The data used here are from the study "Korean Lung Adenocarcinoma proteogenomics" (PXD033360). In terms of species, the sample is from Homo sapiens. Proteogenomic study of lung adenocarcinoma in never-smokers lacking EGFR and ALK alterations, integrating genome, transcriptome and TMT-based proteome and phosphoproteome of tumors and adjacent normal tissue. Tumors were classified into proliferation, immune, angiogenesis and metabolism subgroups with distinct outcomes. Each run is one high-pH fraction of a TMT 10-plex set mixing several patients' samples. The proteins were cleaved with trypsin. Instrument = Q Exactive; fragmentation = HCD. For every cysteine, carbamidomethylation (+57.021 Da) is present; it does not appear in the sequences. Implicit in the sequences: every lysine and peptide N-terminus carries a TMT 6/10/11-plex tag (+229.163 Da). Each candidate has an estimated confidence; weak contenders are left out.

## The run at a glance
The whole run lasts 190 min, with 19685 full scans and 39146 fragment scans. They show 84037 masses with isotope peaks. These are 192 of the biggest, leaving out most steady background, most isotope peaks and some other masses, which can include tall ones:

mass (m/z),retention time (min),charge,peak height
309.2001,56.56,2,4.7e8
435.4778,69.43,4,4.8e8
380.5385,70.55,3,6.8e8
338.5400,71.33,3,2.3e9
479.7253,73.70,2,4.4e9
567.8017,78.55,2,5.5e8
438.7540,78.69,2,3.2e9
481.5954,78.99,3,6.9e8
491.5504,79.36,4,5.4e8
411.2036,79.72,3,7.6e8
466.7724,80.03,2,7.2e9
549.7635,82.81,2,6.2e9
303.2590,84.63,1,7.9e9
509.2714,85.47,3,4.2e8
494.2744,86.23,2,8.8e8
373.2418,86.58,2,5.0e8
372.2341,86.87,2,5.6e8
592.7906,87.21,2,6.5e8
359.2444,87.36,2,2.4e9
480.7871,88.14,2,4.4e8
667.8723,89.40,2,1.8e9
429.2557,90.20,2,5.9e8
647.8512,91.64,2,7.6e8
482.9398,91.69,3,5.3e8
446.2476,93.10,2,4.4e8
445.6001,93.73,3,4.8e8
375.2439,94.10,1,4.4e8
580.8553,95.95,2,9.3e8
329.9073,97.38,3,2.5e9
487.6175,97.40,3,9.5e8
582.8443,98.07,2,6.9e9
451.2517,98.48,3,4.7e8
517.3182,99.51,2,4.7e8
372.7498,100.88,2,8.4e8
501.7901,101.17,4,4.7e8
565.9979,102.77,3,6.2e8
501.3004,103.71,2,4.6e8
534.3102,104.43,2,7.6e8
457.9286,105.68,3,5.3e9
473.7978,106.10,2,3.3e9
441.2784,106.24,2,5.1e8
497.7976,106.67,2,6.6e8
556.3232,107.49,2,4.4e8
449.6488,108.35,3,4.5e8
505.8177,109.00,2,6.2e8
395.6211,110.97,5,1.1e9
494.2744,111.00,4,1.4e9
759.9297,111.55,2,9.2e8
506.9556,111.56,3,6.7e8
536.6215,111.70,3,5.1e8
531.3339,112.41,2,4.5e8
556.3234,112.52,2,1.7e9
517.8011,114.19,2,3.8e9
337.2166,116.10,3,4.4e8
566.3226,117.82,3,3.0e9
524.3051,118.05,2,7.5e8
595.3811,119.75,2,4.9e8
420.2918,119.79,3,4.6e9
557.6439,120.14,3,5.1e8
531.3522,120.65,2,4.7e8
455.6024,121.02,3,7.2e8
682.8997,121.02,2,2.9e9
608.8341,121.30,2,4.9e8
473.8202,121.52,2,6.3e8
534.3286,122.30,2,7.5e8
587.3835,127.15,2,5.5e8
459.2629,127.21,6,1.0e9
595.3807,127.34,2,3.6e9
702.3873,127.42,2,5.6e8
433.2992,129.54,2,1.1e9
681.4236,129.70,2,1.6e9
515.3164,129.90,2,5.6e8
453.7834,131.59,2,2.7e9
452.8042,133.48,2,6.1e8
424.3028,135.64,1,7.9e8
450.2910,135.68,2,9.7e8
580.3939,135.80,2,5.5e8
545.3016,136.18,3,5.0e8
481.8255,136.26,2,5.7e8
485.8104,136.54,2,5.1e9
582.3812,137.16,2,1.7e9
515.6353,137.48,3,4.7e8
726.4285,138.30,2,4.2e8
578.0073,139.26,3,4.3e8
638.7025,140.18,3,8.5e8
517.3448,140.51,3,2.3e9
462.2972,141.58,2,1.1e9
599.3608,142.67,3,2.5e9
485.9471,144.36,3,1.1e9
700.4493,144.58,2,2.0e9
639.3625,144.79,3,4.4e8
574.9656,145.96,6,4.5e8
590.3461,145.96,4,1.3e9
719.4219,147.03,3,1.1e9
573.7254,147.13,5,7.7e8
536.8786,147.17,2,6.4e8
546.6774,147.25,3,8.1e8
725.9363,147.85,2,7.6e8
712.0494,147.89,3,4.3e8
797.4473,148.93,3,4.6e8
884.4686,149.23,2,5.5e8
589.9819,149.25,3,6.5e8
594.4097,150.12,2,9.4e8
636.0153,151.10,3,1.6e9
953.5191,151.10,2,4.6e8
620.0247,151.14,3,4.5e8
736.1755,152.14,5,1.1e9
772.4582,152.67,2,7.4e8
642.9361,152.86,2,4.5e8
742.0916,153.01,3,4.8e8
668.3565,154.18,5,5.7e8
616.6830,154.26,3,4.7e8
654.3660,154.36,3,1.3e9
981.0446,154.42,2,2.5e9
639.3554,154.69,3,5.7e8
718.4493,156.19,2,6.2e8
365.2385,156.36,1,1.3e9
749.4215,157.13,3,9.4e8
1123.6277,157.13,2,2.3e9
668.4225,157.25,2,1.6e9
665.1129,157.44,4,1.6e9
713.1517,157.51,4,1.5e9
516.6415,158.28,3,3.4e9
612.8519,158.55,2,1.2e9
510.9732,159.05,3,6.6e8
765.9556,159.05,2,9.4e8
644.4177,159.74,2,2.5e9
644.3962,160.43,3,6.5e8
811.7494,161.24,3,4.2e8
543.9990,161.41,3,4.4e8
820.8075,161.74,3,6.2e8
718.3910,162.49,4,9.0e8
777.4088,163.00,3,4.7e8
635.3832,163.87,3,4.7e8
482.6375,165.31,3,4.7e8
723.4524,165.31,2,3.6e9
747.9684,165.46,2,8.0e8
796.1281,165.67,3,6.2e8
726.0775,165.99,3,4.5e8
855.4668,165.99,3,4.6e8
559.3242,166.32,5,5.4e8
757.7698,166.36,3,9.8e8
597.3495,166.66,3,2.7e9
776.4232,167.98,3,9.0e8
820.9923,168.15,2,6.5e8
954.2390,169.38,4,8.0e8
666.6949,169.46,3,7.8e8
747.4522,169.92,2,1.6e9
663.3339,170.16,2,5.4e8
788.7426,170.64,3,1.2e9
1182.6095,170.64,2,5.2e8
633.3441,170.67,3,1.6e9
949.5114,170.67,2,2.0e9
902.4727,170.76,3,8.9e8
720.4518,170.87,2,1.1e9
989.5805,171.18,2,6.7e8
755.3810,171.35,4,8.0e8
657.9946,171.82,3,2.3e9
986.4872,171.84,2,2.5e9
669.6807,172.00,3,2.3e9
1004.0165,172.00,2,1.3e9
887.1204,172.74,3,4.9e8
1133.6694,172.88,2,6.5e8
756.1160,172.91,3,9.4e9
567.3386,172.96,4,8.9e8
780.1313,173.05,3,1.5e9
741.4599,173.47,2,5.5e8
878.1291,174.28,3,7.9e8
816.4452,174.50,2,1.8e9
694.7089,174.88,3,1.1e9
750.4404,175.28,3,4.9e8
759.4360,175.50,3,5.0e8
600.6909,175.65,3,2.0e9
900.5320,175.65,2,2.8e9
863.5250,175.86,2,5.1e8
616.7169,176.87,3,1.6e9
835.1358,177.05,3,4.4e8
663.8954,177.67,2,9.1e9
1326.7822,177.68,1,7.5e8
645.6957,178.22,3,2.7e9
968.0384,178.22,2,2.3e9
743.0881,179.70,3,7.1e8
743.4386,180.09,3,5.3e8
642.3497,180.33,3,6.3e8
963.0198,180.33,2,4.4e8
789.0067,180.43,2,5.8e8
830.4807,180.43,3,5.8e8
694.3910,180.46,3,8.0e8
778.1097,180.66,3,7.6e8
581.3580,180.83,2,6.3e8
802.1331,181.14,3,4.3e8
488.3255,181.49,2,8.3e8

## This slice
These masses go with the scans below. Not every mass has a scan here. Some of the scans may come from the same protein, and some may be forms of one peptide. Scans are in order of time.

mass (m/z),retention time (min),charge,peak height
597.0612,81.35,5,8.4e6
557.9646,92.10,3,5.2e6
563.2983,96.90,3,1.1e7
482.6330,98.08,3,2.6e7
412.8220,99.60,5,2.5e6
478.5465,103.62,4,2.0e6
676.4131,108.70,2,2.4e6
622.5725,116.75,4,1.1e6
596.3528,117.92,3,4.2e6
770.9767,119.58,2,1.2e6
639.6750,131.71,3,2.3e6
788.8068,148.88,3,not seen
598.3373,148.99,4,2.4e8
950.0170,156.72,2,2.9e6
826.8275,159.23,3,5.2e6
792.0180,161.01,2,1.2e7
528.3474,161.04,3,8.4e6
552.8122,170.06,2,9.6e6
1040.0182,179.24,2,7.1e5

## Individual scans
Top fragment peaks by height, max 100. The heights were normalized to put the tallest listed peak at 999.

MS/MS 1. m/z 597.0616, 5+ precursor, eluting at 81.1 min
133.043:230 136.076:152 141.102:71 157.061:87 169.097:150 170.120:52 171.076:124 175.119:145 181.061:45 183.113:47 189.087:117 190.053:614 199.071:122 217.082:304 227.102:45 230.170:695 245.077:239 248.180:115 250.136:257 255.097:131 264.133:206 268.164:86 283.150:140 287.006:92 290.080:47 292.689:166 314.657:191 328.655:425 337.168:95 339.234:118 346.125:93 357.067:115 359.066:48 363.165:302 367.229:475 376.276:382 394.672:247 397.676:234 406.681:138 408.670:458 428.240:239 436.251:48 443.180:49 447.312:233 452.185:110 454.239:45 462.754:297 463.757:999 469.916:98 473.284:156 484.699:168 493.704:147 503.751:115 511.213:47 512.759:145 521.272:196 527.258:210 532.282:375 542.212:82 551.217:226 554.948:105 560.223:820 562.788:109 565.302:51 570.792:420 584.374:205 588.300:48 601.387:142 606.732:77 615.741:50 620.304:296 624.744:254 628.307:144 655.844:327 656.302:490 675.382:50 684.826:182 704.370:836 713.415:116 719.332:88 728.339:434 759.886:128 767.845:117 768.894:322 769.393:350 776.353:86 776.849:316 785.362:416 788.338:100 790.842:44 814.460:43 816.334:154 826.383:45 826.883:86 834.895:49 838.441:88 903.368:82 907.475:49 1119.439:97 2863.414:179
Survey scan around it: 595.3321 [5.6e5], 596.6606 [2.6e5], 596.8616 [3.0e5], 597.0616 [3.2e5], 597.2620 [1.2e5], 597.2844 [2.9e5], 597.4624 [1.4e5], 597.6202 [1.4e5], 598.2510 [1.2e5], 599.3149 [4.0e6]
Proposed sequence: HCECSTDEVNSEDM(+15.99)DAYCRK picked at isotope +1
ID confidence: fairly high, 85%
Alternative assignments: something unlisted, very low, 15%
Protein: Integrin beta-1 (ITGB1, P05556)
Fragment matches:
mz,ion
463.757,y5++
560.223,b7++
230.170,tag ion
656.302,b3
367.229,b1
408.670,b4++
328.655,b3++
376.276,y1
624.744,b8++
428.240,y4++
133.043,C(cam) immonium
551.217,b7-H2O++
527.258,b2
264.133,b2++
521.272,y6++
816.334,b4
136.076,Y immonium
493.704,b6-H2O++
512.759,y6-NH3++
628.307,a3
339.234,a1
452.185,b5++
788.338,a4
1119.439,b7
346.125,int TDE
838.441,y4-NH3
903.368,b5
675.382,y3-NH3
615.741,b8-H2O++
443.180,b5-H2O++

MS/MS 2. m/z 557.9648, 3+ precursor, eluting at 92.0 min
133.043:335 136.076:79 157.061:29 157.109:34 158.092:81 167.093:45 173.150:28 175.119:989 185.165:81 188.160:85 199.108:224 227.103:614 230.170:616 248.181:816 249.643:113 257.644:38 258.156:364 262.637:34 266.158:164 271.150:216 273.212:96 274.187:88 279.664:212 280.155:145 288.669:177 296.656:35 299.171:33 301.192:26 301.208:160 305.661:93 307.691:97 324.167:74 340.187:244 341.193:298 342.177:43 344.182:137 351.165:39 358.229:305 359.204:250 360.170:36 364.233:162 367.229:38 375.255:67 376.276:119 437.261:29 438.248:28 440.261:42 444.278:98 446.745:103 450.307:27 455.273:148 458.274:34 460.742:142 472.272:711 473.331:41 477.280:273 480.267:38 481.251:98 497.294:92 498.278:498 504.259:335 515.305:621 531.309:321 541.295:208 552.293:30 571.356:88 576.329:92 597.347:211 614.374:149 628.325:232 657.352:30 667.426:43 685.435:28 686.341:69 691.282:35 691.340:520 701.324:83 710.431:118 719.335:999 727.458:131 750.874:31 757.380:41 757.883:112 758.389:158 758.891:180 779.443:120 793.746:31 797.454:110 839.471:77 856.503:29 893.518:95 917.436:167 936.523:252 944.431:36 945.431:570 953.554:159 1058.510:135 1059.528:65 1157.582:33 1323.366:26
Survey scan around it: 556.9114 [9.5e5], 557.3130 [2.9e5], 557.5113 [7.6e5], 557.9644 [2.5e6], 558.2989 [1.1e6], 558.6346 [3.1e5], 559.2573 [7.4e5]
Proposed sequence: AGNSCPELVPSRR
ID confidence: high, 99%
Protein: Transforming acidic coiled-coil-containing protein 1 (TACC1, O75410)
Fragment matches:
mz,ion
719.335,b5
175.119,y1
472.272,b3
515.305,y4
230.170,tag ion
227.103,int PE
945.431,b7
691.340,a5
498.278,y4-NH3
258.156,y4++
133.043,C(cam) immonium
358.229,b2
341.193,int PSR
477.280,y8++
936.523,y8-NH3
340.187,int PEL
199.108,int PE-CO
597.347,y5-NH3
541.295,b4-H2O
917.436,a7
364.233,y6++
301.208,b1
953.554,y8
614.374,y5
1058.510,b8
727.458,y6
710.431,y6-NH3
249.643,y4-NH3++
444.278,a3
307.691,y5++
273.212,a1
497.294,y4-H2O
701.324,b5-H2O
158.092,y1-NH3
839.471,y7-NH3
686.341,y12++
440.261,int VPSR
157.109,y1-H2O
1157.582,b9
552.293,parent-NH3+++
856.503,y7

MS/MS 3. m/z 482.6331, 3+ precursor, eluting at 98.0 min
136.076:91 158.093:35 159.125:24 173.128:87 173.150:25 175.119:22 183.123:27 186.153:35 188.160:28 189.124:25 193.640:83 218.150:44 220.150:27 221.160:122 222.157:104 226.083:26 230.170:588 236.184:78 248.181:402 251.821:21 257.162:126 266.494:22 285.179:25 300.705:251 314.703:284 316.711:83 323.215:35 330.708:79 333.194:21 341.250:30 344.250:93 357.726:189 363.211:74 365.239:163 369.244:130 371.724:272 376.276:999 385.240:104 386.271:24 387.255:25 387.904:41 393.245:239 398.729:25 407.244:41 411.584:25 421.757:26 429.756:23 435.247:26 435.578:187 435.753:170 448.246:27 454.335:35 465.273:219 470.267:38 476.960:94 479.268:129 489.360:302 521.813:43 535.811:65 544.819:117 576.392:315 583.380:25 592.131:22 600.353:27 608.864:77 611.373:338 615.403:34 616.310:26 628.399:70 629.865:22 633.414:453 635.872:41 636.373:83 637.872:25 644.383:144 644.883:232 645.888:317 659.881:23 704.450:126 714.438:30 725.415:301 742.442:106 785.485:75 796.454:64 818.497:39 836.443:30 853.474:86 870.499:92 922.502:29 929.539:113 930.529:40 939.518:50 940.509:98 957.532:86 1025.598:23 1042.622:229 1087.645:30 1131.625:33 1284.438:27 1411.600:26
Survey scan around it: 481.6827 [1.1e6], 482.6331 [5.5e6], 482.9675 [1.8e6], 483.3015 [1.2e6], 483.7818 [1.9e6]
Proposed sequence: RLENAGSLK
ID confidence: high, 99%
Protein: Myosin light chain kinase, smooth muscle (MYLK, Q15746)
Fragment matches:
mz,ion
376.276,y1
230.170,tag ion
633.414,y4
611.373,b3-NH3
576.392,y3
489.360,y2
725.415,b4-NH3
314.703,b3++
371.724,b4++
435.753,b6++
479.268,b7++
704.450,y5
929.539,a7
742.442,b4
940.509,b7-NH3
476.960,parent-NH3+++
870.499,b6
853.474,b6-NH3
957.532,b7
193.640,b1++
363.211,b4-NH3++
628.399,b3
535.811,b8++
796.454,b5-NH3
939.518,b7-H2O
521.813,y8-H2O++
407.244,b5++
818.497,y6
470.267,b7-H2O++
615.403,y4-H2O
398.729,b5-NH3++
386.271,b1

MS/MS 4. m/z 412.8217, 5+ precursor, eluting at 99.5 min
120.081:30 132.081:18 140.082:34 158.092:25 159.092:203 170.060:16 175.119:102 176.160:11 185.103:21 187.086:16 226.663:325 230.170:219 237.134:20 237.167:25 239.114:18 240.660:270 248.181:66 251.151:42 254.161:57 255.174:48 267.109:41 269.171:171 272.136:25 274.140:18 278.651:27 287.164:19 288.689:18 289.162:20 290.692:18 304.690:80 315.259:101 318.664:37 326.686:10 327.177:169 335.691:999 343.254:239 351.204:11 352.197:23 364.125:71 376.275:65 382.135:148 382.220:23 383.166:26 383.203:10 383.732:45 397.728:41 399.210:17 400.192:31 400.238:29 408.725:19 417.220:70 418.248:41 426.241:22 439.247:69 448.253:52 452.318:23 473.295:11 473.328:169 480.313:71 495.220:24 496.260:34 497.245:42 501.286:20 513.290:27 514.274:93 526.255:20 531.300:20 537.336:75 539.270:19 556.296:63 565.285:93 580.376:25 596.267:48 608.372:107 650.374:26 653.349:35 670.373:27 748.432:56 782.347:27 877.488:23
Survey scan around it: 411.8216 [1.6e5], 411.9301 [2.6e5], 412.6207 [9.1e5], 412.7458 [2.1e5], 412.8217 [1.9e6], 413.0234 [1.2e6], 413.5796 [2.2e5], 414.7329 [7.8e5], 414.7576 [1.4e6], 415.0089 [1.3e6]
Proposed sequence: LHGAWTLHEDPRQNR picked at isotope +1
ID confidence: high, 99%
Protein: Calpain-5 (CAPN5, O15484)
Fragment matches:
mz,ion
335.691,y5++
240.660,b2++
343.254,b1
230.170,tag ion
159.092,W immonium
269.171,b3++
327.177,y5-NH3++
382.135,int HED
608.372,b4
175.119,y1
315.259,a1
304.690,b4++
537.336,b3
480.313,b2
364.125,int HED-H2O
417.220,y3
439.247,b6-H2O++
556.296,y4-NH3
254.161,int PR
448.253,b6++
251.151,int LH
497.245,int DPRQ
397.728,b5++
267.109,int HE
653.349,y5-NH3
496.260,b11+++
400.192,y3-NH3
278.651,y4-NH3++
670.373,y5
580.376,a4
272.136,y2-NH3
158.092,y1-NH3
495.220,int LHED
877.488,b6-H2O
382.220,int PRQ
452.318,a2
352.197,int TLH
526.255,y8++
289.162,y2
287.164,y4++
239.114,int HE-CO
399.210,y3-H2O

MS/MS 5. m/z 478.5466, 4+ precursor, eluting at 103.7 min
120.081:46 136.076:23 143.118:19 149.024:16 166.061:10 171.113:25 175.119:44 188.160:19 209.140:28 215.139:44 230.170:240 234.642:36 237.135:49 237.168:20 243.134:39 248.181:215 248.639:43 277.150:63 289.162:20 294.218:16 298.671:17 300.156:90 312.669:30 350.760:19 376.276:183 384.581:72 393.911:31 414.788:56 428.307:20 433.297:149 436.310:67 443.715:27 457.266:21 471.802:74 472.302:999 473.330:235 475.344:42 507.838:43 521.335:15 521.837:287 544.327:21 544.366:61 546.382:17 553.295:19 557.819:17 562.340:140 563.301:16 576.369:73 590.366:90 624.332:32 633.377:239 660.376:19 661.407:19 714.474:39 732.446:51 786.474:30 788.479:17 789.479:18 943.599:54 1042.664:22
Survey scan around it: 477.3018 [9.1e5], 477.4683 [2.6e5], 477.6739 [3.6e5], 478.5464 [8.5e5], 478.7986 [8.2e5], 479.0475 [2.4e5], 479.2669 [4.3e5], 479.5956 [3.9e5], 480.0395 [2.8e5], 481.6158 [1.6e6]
Proposed sequence: KLQDVHVAEGK
ID confidence: high, 99%
Protein: Myosin light chain kinase, smooth muscle (MYLK, Q15746)
Fragment matches:
mz,ion
472.302,b4++
521.837,b5++
230.170,tag ion
633.377,y4
376.276,y1
433.297,y2
562.340,y3
300.156,int VAE
590.366,b6++
414.788,b3++
943.599,b4
732.446,y5
237.135,int VH
393.911,b6+++
209.140,int VH-CO
171.113,int VA
1042.664,b5
544.327,y3-H2O
350.760,b2++
143.118,int VA-CO
294.218,b1++

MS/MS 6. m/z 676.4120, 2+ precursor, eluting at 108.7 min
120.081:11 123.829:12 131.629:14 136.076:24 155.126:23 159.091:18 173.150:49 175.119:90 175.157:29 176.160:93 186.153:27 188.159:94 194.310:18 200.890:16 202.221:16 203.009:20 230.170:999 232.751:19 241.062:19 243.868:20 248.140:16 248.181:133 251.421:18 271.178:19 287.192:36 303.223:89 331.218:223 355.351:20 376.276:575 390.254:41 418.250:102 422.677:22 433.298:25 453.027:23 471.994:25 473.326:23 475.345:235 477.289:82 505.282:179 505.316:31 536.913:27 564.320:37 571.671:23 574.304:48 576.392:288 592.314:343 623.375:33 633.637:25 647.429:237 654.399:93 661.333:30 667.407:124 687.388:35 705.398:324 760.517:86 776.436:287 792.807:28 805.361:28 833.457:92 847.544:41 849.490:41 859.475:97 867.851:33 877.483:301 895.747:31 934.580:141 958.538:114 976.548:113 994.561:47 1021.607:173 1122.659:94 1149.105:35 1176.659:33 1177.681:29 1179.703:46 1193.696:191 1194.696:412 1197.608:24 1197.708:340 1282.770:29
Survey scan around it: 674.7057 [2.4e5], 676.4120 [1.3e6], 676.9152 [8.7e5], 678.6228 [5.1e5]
Proposed sequence: TSSSLATVK
ID confidence: high, 99%
Protein: U3 small nucleolar RNA-associated protein 14 homolog A (UTP14A, Q9BVJ6) (or a close relative)
Fragment matches:
mz,ion
230.170,tag ion
376.276,y1
592.314,b4
705.398,b5
877.483,b7
576.392,y3
776.436,b6
647.429,y4
475.345,y2
331.218,b1
505.282,b3
1021.607,y8
934.580,y7
667.407,parent-H2O++
958.538,b8-H2O
976.548,b8
418.250,b2
859.475,b7-H2O
303.223,a1
760.517,y5
477.289,a3
574.304,b4-H2O
849.490,a7
390.254,a2
847.544,y6
564.320,a4
687.388,b5-H2O

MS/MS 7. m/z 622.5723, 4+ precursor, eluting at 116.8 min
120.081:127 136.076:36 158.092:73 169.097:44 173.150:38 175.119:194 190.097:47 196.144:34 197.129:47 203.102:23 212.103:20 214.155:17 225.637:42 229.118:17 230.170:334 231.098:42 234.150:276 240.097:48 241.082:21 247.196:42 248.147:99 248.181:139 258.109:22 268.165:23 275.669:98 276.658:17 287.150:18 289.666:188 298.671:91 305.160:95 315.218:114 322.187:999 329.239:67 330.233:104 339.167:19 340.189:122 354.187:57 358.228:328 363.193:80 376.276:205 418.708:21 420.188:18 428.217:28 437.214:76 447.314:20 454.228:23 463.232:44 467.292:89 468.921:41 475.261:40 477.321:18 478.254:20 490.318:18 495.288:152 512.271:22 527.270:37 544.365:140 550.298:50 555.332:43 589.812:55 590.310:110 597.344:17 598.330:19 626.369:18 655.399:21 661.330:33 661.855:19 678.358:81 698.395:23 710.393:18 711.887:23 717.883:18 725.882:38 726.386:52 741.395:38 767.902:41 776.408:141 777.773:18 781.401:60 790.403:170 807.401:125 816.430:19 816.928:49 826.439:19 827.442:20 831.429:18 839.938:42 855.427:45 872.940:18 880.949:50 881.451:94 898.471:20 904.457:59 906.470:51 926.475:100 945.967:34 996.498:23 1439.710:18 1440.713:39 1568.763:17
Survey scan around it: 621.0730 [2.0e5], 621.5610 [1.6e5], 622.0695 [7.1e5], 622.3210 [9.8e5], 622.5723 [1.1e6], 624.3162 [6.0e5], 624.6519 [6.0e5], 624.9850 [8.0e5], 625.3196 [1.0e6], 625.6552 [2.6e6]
Proposed sequence: QHTEEAIRQQEVEQLDFR picked at isotope +2
ID confidence: high, 99%
Protein: Myosin light chain kinase, smooth muscle (MYLK, Q15746)
Fragment matches:
mz,ion
322.187,y2
230.170,tag ion
358.228,b1
175.119,y1
289.666,b3-H2O++
790.403,b11++
495.288,b2
120.081,F immonium
807.401,y6
330.233,a1
248.147,b2++
305.160,y2-NH3
881.451,y14++ M+1
298.671,b3++
467.292,a2
678.358,y5
363.193,b4++
437.214,y3
158.092,y1-NH3
781.401,b11-H2O++
904.457,b13++
354.187,b4-H2O++
726.386,b10++ M+1
906.470,y7
880.949,y14++
550.298,y4
816.928,y13++ M+1
240.097,int QE-H2O
463.232,b6++
231.098,int TE
839.938,b12++
725.882,b10++
527.270,b11+++
661.330,y5-NH3
454.228,b6-H2O++
203.102,int TE-CO
258.109,int QE
418.708,b5-H2O++
661.855,b9++
816.430,y13++
831.429,b12-NH3++
420.188,y3-NH3
229.118,int EV

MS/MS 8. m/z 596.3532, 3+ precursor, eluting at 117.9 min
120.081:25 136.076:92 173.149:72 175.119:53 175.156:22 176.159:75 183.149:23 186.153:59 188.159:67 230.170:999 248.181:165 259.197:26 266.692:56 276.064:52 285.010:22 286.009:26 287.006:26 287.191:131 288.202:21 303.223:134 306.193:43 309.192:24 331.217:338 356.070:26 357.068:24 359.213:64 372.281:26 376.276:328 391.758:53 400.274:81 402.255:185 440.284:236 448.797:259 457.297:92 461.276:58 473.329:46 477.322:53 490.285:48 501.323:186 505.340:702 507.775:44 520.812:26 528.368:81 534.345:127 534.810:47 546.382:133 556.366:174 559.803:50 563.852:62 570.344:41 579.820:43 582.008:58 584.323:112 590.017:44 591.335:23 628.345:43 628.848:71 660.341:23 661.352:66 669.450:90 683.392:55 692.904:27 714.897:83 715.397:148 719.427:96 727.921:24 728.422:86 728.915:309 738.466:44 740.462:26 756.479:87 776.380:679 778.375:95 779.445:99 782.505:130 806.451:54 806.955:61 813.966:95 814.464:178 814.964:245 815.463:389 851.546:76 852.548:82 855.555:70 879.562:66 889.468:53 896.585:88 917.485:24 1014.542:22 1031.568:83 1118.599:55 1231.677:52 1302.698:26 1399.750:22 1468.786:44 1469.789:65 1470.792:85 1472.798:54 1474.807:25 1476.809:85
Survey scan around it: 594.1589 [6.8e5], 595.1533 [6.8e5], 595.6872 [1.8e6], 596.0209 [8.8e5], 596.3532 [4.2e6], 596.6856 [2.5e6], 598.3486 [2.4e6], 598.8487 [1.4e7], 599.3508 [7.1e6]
Proposed sequence: GLGVLSPSGEERK
ID confidence: high, 99%
Protein: Myosin light chain kinase, smooth muscle (MYLK, Q15746)
Fragment matches:
mz,ion
230.170,tag ion
331.217,y3++
376.276,y1
556.366,b4
287.191,b1
457.297,b3
669.450,b5
756.479,b6
1031.568,y7
528.368,a4
400.274,b2
266.692,y2++
1118.599,y8
1231.677,y9
559.803,y8++
507.775,y7-NH3++
738.466,b6-H2O
259.197,a1
372.281,a2
917.485,y6-NH3
1014.542,y7-NH3

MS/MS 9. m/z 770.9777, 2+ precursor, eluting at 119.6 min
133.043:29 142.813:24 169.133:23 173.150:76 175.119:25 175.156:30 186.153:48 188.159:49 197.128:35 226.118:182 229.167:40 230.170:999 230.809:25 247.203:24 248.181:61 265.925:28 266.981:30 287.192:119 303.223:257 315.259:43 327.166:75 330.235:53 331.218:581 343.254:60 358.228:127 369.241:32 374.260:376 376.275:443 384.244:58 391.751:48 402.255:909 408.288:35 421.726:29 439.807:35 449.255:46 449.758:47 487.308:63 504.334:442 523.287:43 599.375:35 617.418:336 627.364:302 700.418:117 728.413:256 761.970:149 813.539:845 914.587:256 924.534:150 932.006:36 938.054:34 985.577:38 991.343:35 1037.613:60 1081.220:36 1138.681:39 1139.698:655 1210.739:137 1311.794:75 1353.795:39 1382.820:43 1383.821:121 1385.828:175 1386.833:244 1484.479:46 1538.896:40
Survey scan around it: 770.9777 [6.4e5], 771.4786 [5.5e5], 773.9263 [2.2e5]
Proposed sequence: TAPQTPVLQK
ID confidence: high, 99%
Protein: Myosin light chain kinase, smooth muscle (MYLK, Q15746)
Fragment matches:
mz,ion
230.170,tag ion
402.255,b2
813.539,y5
1139.698,y8
331.218,b1
376.275,y1
504.334,y2
374.260,a2
617.418,y3
627.364,b4
303.223,a1
728.413,b5
914.587,y6
226.118,int PQ
924.534,b7
761.970,parent-H2O++
1210.739,y9
700.418,a5
327.166,int PQT
487.308,y2-NH3
1037.613,b8
384.244,b2-H2O
523.287,int PQTPV
197.128,int PV
599.375,a4
169.133,int PV-CO

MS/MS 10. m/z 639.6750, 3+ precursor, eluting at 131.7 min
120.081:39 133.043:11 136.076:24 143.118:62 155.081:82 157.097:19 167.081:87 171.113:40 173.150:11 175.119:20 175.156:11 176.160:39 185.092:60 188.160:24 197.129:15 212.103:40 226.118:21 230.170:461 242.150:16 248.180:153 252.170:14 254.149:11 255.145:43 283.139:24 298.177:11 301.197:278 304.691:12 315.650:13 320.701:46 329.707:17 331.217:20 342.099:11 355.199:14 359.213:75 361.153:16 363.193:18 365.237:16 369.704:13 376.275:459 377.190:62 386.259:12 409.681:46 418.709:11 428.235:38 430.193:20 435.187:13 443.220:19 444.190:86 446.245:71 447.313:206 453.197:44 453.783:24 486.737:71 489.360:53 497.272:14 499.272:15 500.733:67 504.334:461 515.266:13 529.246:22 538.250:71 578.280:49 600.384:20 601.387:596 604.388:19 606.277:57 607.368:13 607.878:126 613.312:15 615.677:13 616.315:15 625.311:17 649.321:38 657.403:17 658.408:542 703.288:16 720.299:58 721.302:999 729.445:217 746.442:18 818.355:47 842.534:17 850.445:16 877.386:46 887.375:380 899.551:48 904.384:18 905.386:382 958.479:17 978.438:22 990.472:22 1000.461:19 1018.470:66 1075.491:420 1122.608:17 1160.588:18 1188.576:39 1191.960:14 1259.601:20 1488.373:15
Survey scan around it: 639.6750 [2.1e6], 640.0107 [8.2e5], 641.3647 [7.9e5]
Proposed sequence: ESCDPSLGLAGPGAK
ID confidence: high, 99%
Protein: Transforming acidic coiled-coil-containing protein 1 (TACC1, O75410)
Fragment matches:
mz,ion
721.302,b4
601.387,y4
658.408,y5
230.170,tag ion
504.334,y3
376.275,y1
1075.491,b8
905.386,b6
887.375,b6-H2O
301.197,y4++
729.445,y6
447.313,y2
167.081,int PS-H2O
155.081,int GP
359.213,b1
446.245,b2
1018.470,b7
143.118,int LG-CO
185.092,int PS
606.277,b3
578.280,a3
899.551,y8
818.355,b5
877.386,a6
171.113,int LG
212.103,int GPG
1188.576,b9
428.235,b2-H2O
283.139,int AGPG
990.472,a7
226.118,int AGP
331.217,a1
1000.461,b7-H2O
157.097,int PS-CO
1160.588,a9
842.534,y7
329.707,y5++
703.288,b4-H2O
242.150,int GLA
355.199,int PSLG
133.043,C(cam) immonium
298.177,int PSL

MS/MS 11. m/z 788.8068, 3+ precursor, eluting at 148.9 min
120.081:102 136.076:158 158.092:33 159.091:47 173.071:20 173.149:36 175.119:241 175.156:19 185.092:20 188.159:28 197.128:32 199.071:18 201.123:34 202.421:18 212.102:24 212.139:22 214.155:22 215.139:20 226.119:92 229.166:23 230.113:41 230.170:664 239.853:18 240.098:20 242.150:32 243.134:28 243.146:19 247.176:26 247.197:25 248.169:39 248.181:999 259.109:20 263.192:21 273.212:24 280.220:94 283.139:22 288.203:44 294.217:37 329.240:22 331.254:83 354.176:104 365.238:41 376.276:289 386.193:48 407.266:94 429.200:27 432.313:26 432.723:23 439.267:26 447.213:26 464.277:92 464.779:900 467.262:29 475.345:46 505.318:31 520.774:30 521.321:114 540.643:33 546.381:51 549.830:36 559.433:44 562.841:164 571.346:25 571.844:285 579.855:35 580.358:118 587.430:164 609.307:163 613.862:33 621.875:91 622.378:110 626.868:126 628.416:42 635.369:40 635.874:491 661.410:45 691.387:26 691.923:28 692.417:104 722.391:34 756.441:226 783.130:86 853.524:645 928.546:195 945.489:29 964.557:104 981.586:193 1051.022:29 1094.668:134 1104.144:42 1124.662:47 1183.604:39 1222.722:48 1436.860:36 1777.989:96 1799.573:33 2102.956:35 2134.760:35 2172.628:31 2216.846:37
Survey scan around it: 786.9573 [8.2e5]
Proposed sequence: KPEDITQIQPQQLVLR
ID confidence: high, 99%
Protein: Integrin beta-1 (ITGB1, P05556)
Fragment matches:
mz,ion
464.779,b4++
230.170,tag ion
853.524,y7
635.874,b7++
571.844,b6++
175.119,y1
756.441,b9++
928.546,b4
981.586,y8
587.430,b1
562.841,b6-H2O++
1094.668,y9
626.868,b7-H2O++
521.321,b5++
692.417,b8++
354.176,int QPQ
964.557,y8-NH3
1777.989,y15
407.266,b3++
226.119,int QP
783.130,parent-NH3+++
1222.722,y10
1124.662,b6-H2O
288.203,y2
559.433,a1
628.416,y5
230.113,int TQ
294.217,b1++
1436.860,y12
158.092,y1-NH3
197.128,int IT-H2O
242.150,int QI
467.262,int QIQP
212.102,int TQ-H2O
214.155,int QI-CO
215.139,int IT

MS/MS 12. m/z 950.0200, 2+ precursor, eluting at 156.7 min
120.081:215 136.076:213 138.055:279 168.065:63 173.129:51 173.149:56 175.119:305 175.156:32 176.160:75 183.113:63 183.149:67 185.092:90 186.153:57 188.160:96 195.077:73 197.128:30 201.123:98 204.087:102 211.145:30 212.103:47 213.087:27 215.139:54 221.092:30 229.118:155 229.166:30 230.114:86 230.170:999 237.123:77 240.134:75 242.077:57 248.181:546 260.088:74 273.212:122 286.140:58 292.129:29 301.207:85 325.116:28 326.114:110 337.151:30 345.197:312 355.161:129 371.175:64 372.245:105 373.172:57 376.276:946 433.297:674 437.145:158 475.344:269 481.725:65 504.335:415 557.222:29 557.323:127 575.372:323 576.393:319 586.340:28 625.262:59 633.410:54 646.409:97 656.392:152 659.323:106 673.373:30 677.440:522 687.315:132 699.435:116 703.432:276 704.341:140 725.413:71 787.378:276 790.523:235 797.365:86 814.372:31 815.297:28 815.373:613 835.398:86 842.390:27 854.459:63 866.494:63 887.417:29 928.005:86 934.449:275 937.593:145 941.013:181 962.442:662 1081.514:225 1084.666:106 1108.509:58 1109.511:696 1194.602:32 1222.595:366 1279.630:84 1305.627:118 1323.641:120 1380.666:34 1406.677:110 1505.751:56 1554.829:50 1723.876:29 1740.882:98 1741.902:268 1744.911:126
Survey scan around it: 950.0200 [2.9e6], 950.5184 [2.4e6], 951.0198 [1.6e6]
Proposed sequence: DTNGSQ(-17.03)FFITTVK
ID confidence: low, 50%
Alternative assignments: DTN(-17.03)GSQFFITTVK, very low, 25%; something unlisted, very low, 25%
Too few site-determining ions to place the modification firmly.
Protein: Peptidyl-prolyl cis-trans isomerase B (PPIB, P23284), if the peptide is right
Fragment matches for the leading candidate:
mz,ion
230.170,tag ion
376.276,y1
1109.511,b8
962.442,b7
815.373,b6
677.440,y4
1222.595,b9
576.393,y3
345.197,b1
787.378,a6
934.449,a7
475.344,y2
790.523,y5
1081.514,a8
120.081,F immonium
941.013,parent-H2O++
937.593,y6
704.341,b5
687.315,b5-NH3
1323.641,b10
1305.627,b10-H2O
1406.677,b11-H2O
1084.666,y7
201.123,int TV
797.365,b6-H2O
183.113,int TV-H2O
1505.751,b12-H2O
215.139,int IT
173.129,int TV-CO
1554.829,y12
1194.602,a9
197.128,int IT-H2O

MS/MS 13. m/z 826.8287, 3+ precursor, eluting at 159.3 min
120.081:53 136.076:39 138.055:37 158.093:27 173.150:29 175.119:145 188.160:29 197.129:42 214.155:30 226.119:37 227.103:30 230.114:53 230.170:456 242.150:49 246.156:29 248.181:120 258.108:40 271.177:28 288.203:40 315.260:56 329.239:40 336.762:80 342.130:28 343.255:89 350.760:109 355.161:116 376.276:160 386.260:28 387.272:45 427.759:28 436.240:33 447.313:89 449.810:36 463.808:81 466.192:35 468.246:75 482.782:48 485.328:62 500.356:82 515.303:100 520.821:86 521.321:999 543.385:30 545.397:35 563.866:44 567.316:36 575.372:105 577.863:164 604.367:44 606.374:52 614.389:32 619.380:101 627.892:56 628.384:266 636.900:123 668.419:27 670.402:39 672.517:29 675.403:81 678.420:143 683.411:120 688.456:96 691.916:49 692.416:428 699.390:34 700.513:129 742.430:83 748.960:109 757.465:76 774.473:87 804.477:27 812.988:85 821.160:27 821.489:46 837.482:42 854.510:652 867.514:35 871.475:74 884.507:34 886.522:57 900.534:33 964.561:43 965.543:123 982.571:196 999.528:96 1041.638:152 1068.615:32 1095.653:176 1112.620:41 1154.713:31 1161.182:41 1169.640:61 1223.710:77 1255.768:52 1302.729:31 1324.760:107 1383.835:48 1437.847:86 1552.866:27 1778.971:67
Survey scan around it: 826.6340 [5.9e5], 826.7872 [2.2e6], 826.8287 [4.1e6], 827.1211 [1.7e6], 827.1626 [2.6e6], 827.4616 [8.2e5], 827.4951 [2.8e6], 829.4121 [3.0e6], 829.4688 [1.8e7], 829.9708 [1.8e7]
Compared with scan 11, the neutral mass is about 114.07 Da heavier. The peaks in common include scan 11's y1 and y2. Shifted by that mass: that scan's y8 to 1095.653 (y9 here).
Proposed sequence: LKPEDITQIQPQQ(+0.98)LVLR
ID confidence: medium, 70%
Alternative assignments: LKPEDITQIQPQ(+0.98)QLVLR, very low, 30%
Too few site-determining ions to place the modification firmly.
Protein: Integrin beta-1 (ITGB1, P05556)
Fragment matches for the leading candidate:
mz,ion
521.321,b5++
854.510,y7
230.170,tag ion
692.416,b8++
628.384,b7++
982.571,y8
1095.653,y9
577.863,b6++
1041.638,b5
175.119,y1
700.513,b2
965.543,y8-NH3
683.411,b8-H2O++
355.161,int PQQ(+0.98)
350.760,b2++
748.960,b9++
1324.760,y11
619.380,b7-H2O++
343.255,b1
1437.847,y12
812.988,b10++
500.356,y4
463.808,b4++
1223.710,y10
757.465,y6
468.246,int PQQ(+0.98)L
1778.971,y15
315.260,a1
230.114,int TQ
1255.768,b7
242.150,int QI
1383.835,b8
821.489,parent-NH3+++ M+1
387.272,y3
837.482,y7-NH3
288.203,y2
258.108,int QQ(+0.98)
226.119,int QP
567.316,int PQQ(+0.98)LV
699.390,int KPED
1068.615,y16++
1154.713,b6
227.103,int PE
214.155,int QI-CO
672.517,a2
342.130,int PED
427.759,y7++
271.177,y2-NH3
1552.866,y13
804.477,b10-NH3++
158.093,y1-NH3
821.160,parent-NH3+++

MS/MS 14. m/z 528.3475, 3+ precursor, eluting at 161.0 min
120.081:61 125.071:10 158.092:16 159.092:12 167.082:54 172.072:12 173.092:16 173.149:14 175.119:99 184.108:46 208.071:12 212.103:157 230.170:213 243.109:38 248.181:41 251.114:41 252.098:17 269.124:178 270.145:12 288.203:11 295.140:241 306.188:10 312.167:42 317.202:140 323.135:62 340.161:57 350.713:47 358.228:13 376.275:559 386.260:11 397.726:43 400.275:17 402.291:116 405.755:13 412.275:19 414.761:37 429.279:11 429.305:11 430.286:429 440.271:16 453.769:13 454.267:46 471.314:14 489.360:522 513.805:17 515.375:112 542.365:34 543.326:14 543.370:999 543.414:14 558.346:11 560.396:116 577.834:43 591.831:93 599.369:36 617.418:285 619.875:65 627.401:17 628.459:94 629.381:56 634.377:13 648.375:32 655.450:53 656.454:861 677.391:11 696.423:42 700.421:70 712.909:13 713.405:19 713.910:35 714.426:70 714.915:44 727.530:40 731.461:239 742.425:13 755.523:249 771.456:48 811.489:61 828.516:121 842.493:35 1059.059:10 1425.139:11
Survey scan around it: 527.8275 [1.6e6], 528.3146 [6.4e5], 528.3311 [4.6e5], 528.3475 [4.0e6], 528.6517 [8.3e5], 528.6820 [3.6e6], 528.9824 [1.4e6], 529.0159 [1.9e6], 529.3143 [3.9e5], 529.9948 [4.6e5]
Proposed sequence: SLLLVPNGALK
ID confidence: high, 99%
Protein: COMM domain-containing protein 7 (COMMD7, Q86VX2)
Fragment matches:
mz,ion
543.370,b3
656.454,b4
376.275,y1
489.360,y2
430.286,b2
617.418,y4
755.523,b5
731.461,y5
230.170,tag ion
269.124,int PNG
212.103,int PN
317.202,b1
828.516,y6
402.291,a2
560.396,y3
515.375,a3
628.459,a4
811.489,y6-NH3
340.161,int PNGA
184.108,int PN-CO
727.530,a5
243.109,int NGA
414.761,y6++
412.275,b2-H2O
172.072,int NG

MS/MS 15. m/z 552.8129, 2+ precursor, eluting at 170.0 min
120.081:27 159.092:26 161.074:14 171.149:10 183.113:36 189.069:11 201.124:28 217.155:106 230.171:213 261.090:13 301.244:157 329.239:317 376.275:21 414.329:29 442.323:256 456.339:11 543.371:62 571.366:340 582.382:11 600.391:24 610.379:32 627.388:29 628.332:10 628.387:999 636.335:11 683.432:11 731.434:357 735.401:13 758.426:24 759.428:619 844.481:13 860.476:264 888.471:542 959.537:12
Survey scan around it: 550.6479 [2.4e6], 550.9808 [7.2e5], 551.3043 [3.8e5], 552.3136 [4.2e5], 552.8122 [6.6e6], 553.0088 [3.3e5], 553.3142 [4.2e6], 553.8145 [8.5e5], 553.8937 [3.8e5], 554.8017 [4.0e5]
Proposed sequence: VLEGMEVV
ID confidence: high, 99%
Protein: Peptidyl-prolyl cis-trans isomerase B (PPIB, P23284)
Fragment matches:
mz,ion
628.387,b4
759.428,b5
888.471,b6
731.434,a5
571.366,b3
329.239,b1
860.476,a6
442.323,b2
230.171,tag ion
301.244,a1
217.155,y2
543.371,a3
610.379,b4-H2O
414.329,a2
600.391,a4
161.074,int GM-CO
261.090,int ME
189.069,int GM

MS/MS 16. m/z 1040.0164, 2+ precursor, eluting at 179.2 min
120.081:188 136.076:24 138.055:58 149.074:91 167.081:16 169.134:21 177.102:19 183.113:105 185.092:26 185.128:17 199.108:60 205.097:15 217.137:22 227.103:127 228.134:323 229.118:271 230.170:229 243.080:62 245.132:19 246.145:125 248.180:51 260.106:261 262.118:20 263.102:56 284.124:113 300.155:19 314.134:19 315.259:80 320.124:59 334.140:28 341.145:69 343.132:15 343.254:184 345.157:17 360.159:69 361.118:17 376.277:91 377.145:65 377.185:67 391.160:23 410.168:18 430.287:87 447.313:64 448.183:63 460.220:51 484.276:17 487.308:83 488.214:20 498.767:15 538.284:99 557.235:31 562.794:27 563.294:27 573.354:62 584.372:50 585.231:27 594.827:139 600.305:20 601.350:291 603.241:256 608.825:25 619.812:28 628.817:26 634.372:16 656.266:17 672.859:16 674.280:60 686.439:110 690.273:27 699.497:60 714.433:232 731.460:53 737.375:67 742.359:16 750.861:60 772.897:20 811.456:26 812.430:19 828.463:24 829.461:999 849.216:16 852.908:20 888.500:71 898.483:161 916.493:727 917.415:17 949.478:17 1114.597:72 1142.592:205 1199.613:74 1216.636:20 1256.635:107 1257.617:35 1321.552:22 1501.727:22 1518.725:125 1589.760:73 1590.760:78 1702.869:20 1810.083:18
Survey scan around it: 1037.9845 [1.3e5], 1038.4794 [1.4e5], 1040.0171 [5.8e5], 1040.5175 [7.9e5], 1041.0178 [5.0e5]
Proposed sequence: ISGNLDSPEGGFDAIMQV
ID confidence: high, 99%
Protein: Integrin beta-1 (ITGB1, P05556)
Fragment matches:
mz,ion
829.461,b6
916.493,b7
228.134,y2-H2O
601.350,b4
229.118,y2-NH3
260.106,int MQ
603.241,int PEGGFD
714.433,b5
230.170,tag ion
1142.592,b9
120.081,F immonium
343.254,b1
898.483,b7-H2O
227.103,int PE
246.145,y2
1518.725,b13
284.124,int PEG
686.439,a5
1256.635,b11
430.287,b2
487.308,b3
315.259,a1
1590.760,b14 M+1
1199.613,b10
1589.760,b14
1114.597,a9
888.500,a7
341.145,int PEGG
360.159,y3-NH3
377.185,y3
377.145,int GGFD
573.354,a4
199.108,int PE-CO
320.124,int GFD
263.102,int FD
334.140,int FDA
811.456,b6-H2O
185.092,int SP
391.160,int EGGF
217.137,int IM-CO
262.118,int GGF
488.214,int PEGGF
177.102,int GF-CO
245.132,int IM
812.430,b6-NH3
300.155,int DAI
314.134,int SPE
185.128,int AI
167.081,int SP-H2O
205.097,int GF

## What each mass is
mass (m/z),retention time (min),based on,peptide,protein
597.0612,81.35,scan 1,HCECSTDEVNSEDM(+15.99)DAYCRK picked at isotope +1,ITGB1
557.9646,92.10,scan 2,AGNSCPELVPSRR,TACC1
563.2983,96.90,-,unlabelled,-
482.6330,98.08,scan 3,RLENAGSLK,MYLK
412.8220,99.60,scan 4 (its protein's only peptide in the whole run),LHGAWTLHEDPRQNR picked at isotope +1,CAPN5 (rests on one peptide)
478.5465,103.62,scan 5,KLQDVHVAEGK,MYLK
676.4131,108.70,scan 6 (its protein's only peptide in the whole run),TSSSLATVK,UTP14A (or a close relative) (rests on one peptide)
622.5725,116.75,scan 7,QHTEEAIRQQEVEQLDFR picked at isotope +2,MYLK
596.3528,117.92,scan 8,GLGVLSPSGEERK,MYLK
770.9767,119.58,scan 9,TAPQTPVLQK,MYLK
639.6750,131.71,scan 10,ESCDPSLGLAGPGAK,TACC1
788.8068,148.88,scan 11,KPEDITQIQPQQLVLR,ITGB1
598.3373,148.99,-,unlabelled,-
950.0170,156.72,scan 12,DTNGSQ(-17.03)FFITTVK (only a guess),"PPIB, if the peptide is right"
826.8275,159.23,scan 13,LKPEDITQIQPQQ(+0.98)LVLR (site uncertain),ITGB1
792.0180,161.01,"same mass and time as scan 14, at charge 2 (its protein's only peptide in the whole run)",SLLLVPNGALK,COMMD7 (rests on one peptide)
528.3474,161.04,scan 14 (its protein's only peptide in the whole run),SLLLVPNGALK,COMMD7 (rests on one peptide)
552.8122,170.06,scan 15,VLEGMEVV,PPIB
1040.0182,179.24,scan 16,ISGNLDSPEGGFDAIMQV,ITGB1

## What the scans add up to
- Scans 1, 11, 13 and 16: 4 peptides of Integrin beta-1 (ITGB1, P05556). These scans cover residues 106-122, 241-258 and 499-518 of its 798 residues.
- Scans 2 and 10: 2 peptides of Transforming acidic coiled-coil-containing protein 1 (TACC1, O75410). These scans cover residues 76-90 and 215-227 of its 805 residues.
- Scans 3, 5, 7, 8 and 9: 5 peptides of Myosin light chain kinase, smooth muscle (MYLK, Q15746). These scans cover residues 331-340, 360-372, 881-898, 1103-1113 and 1611-1619 of its 1914 residues.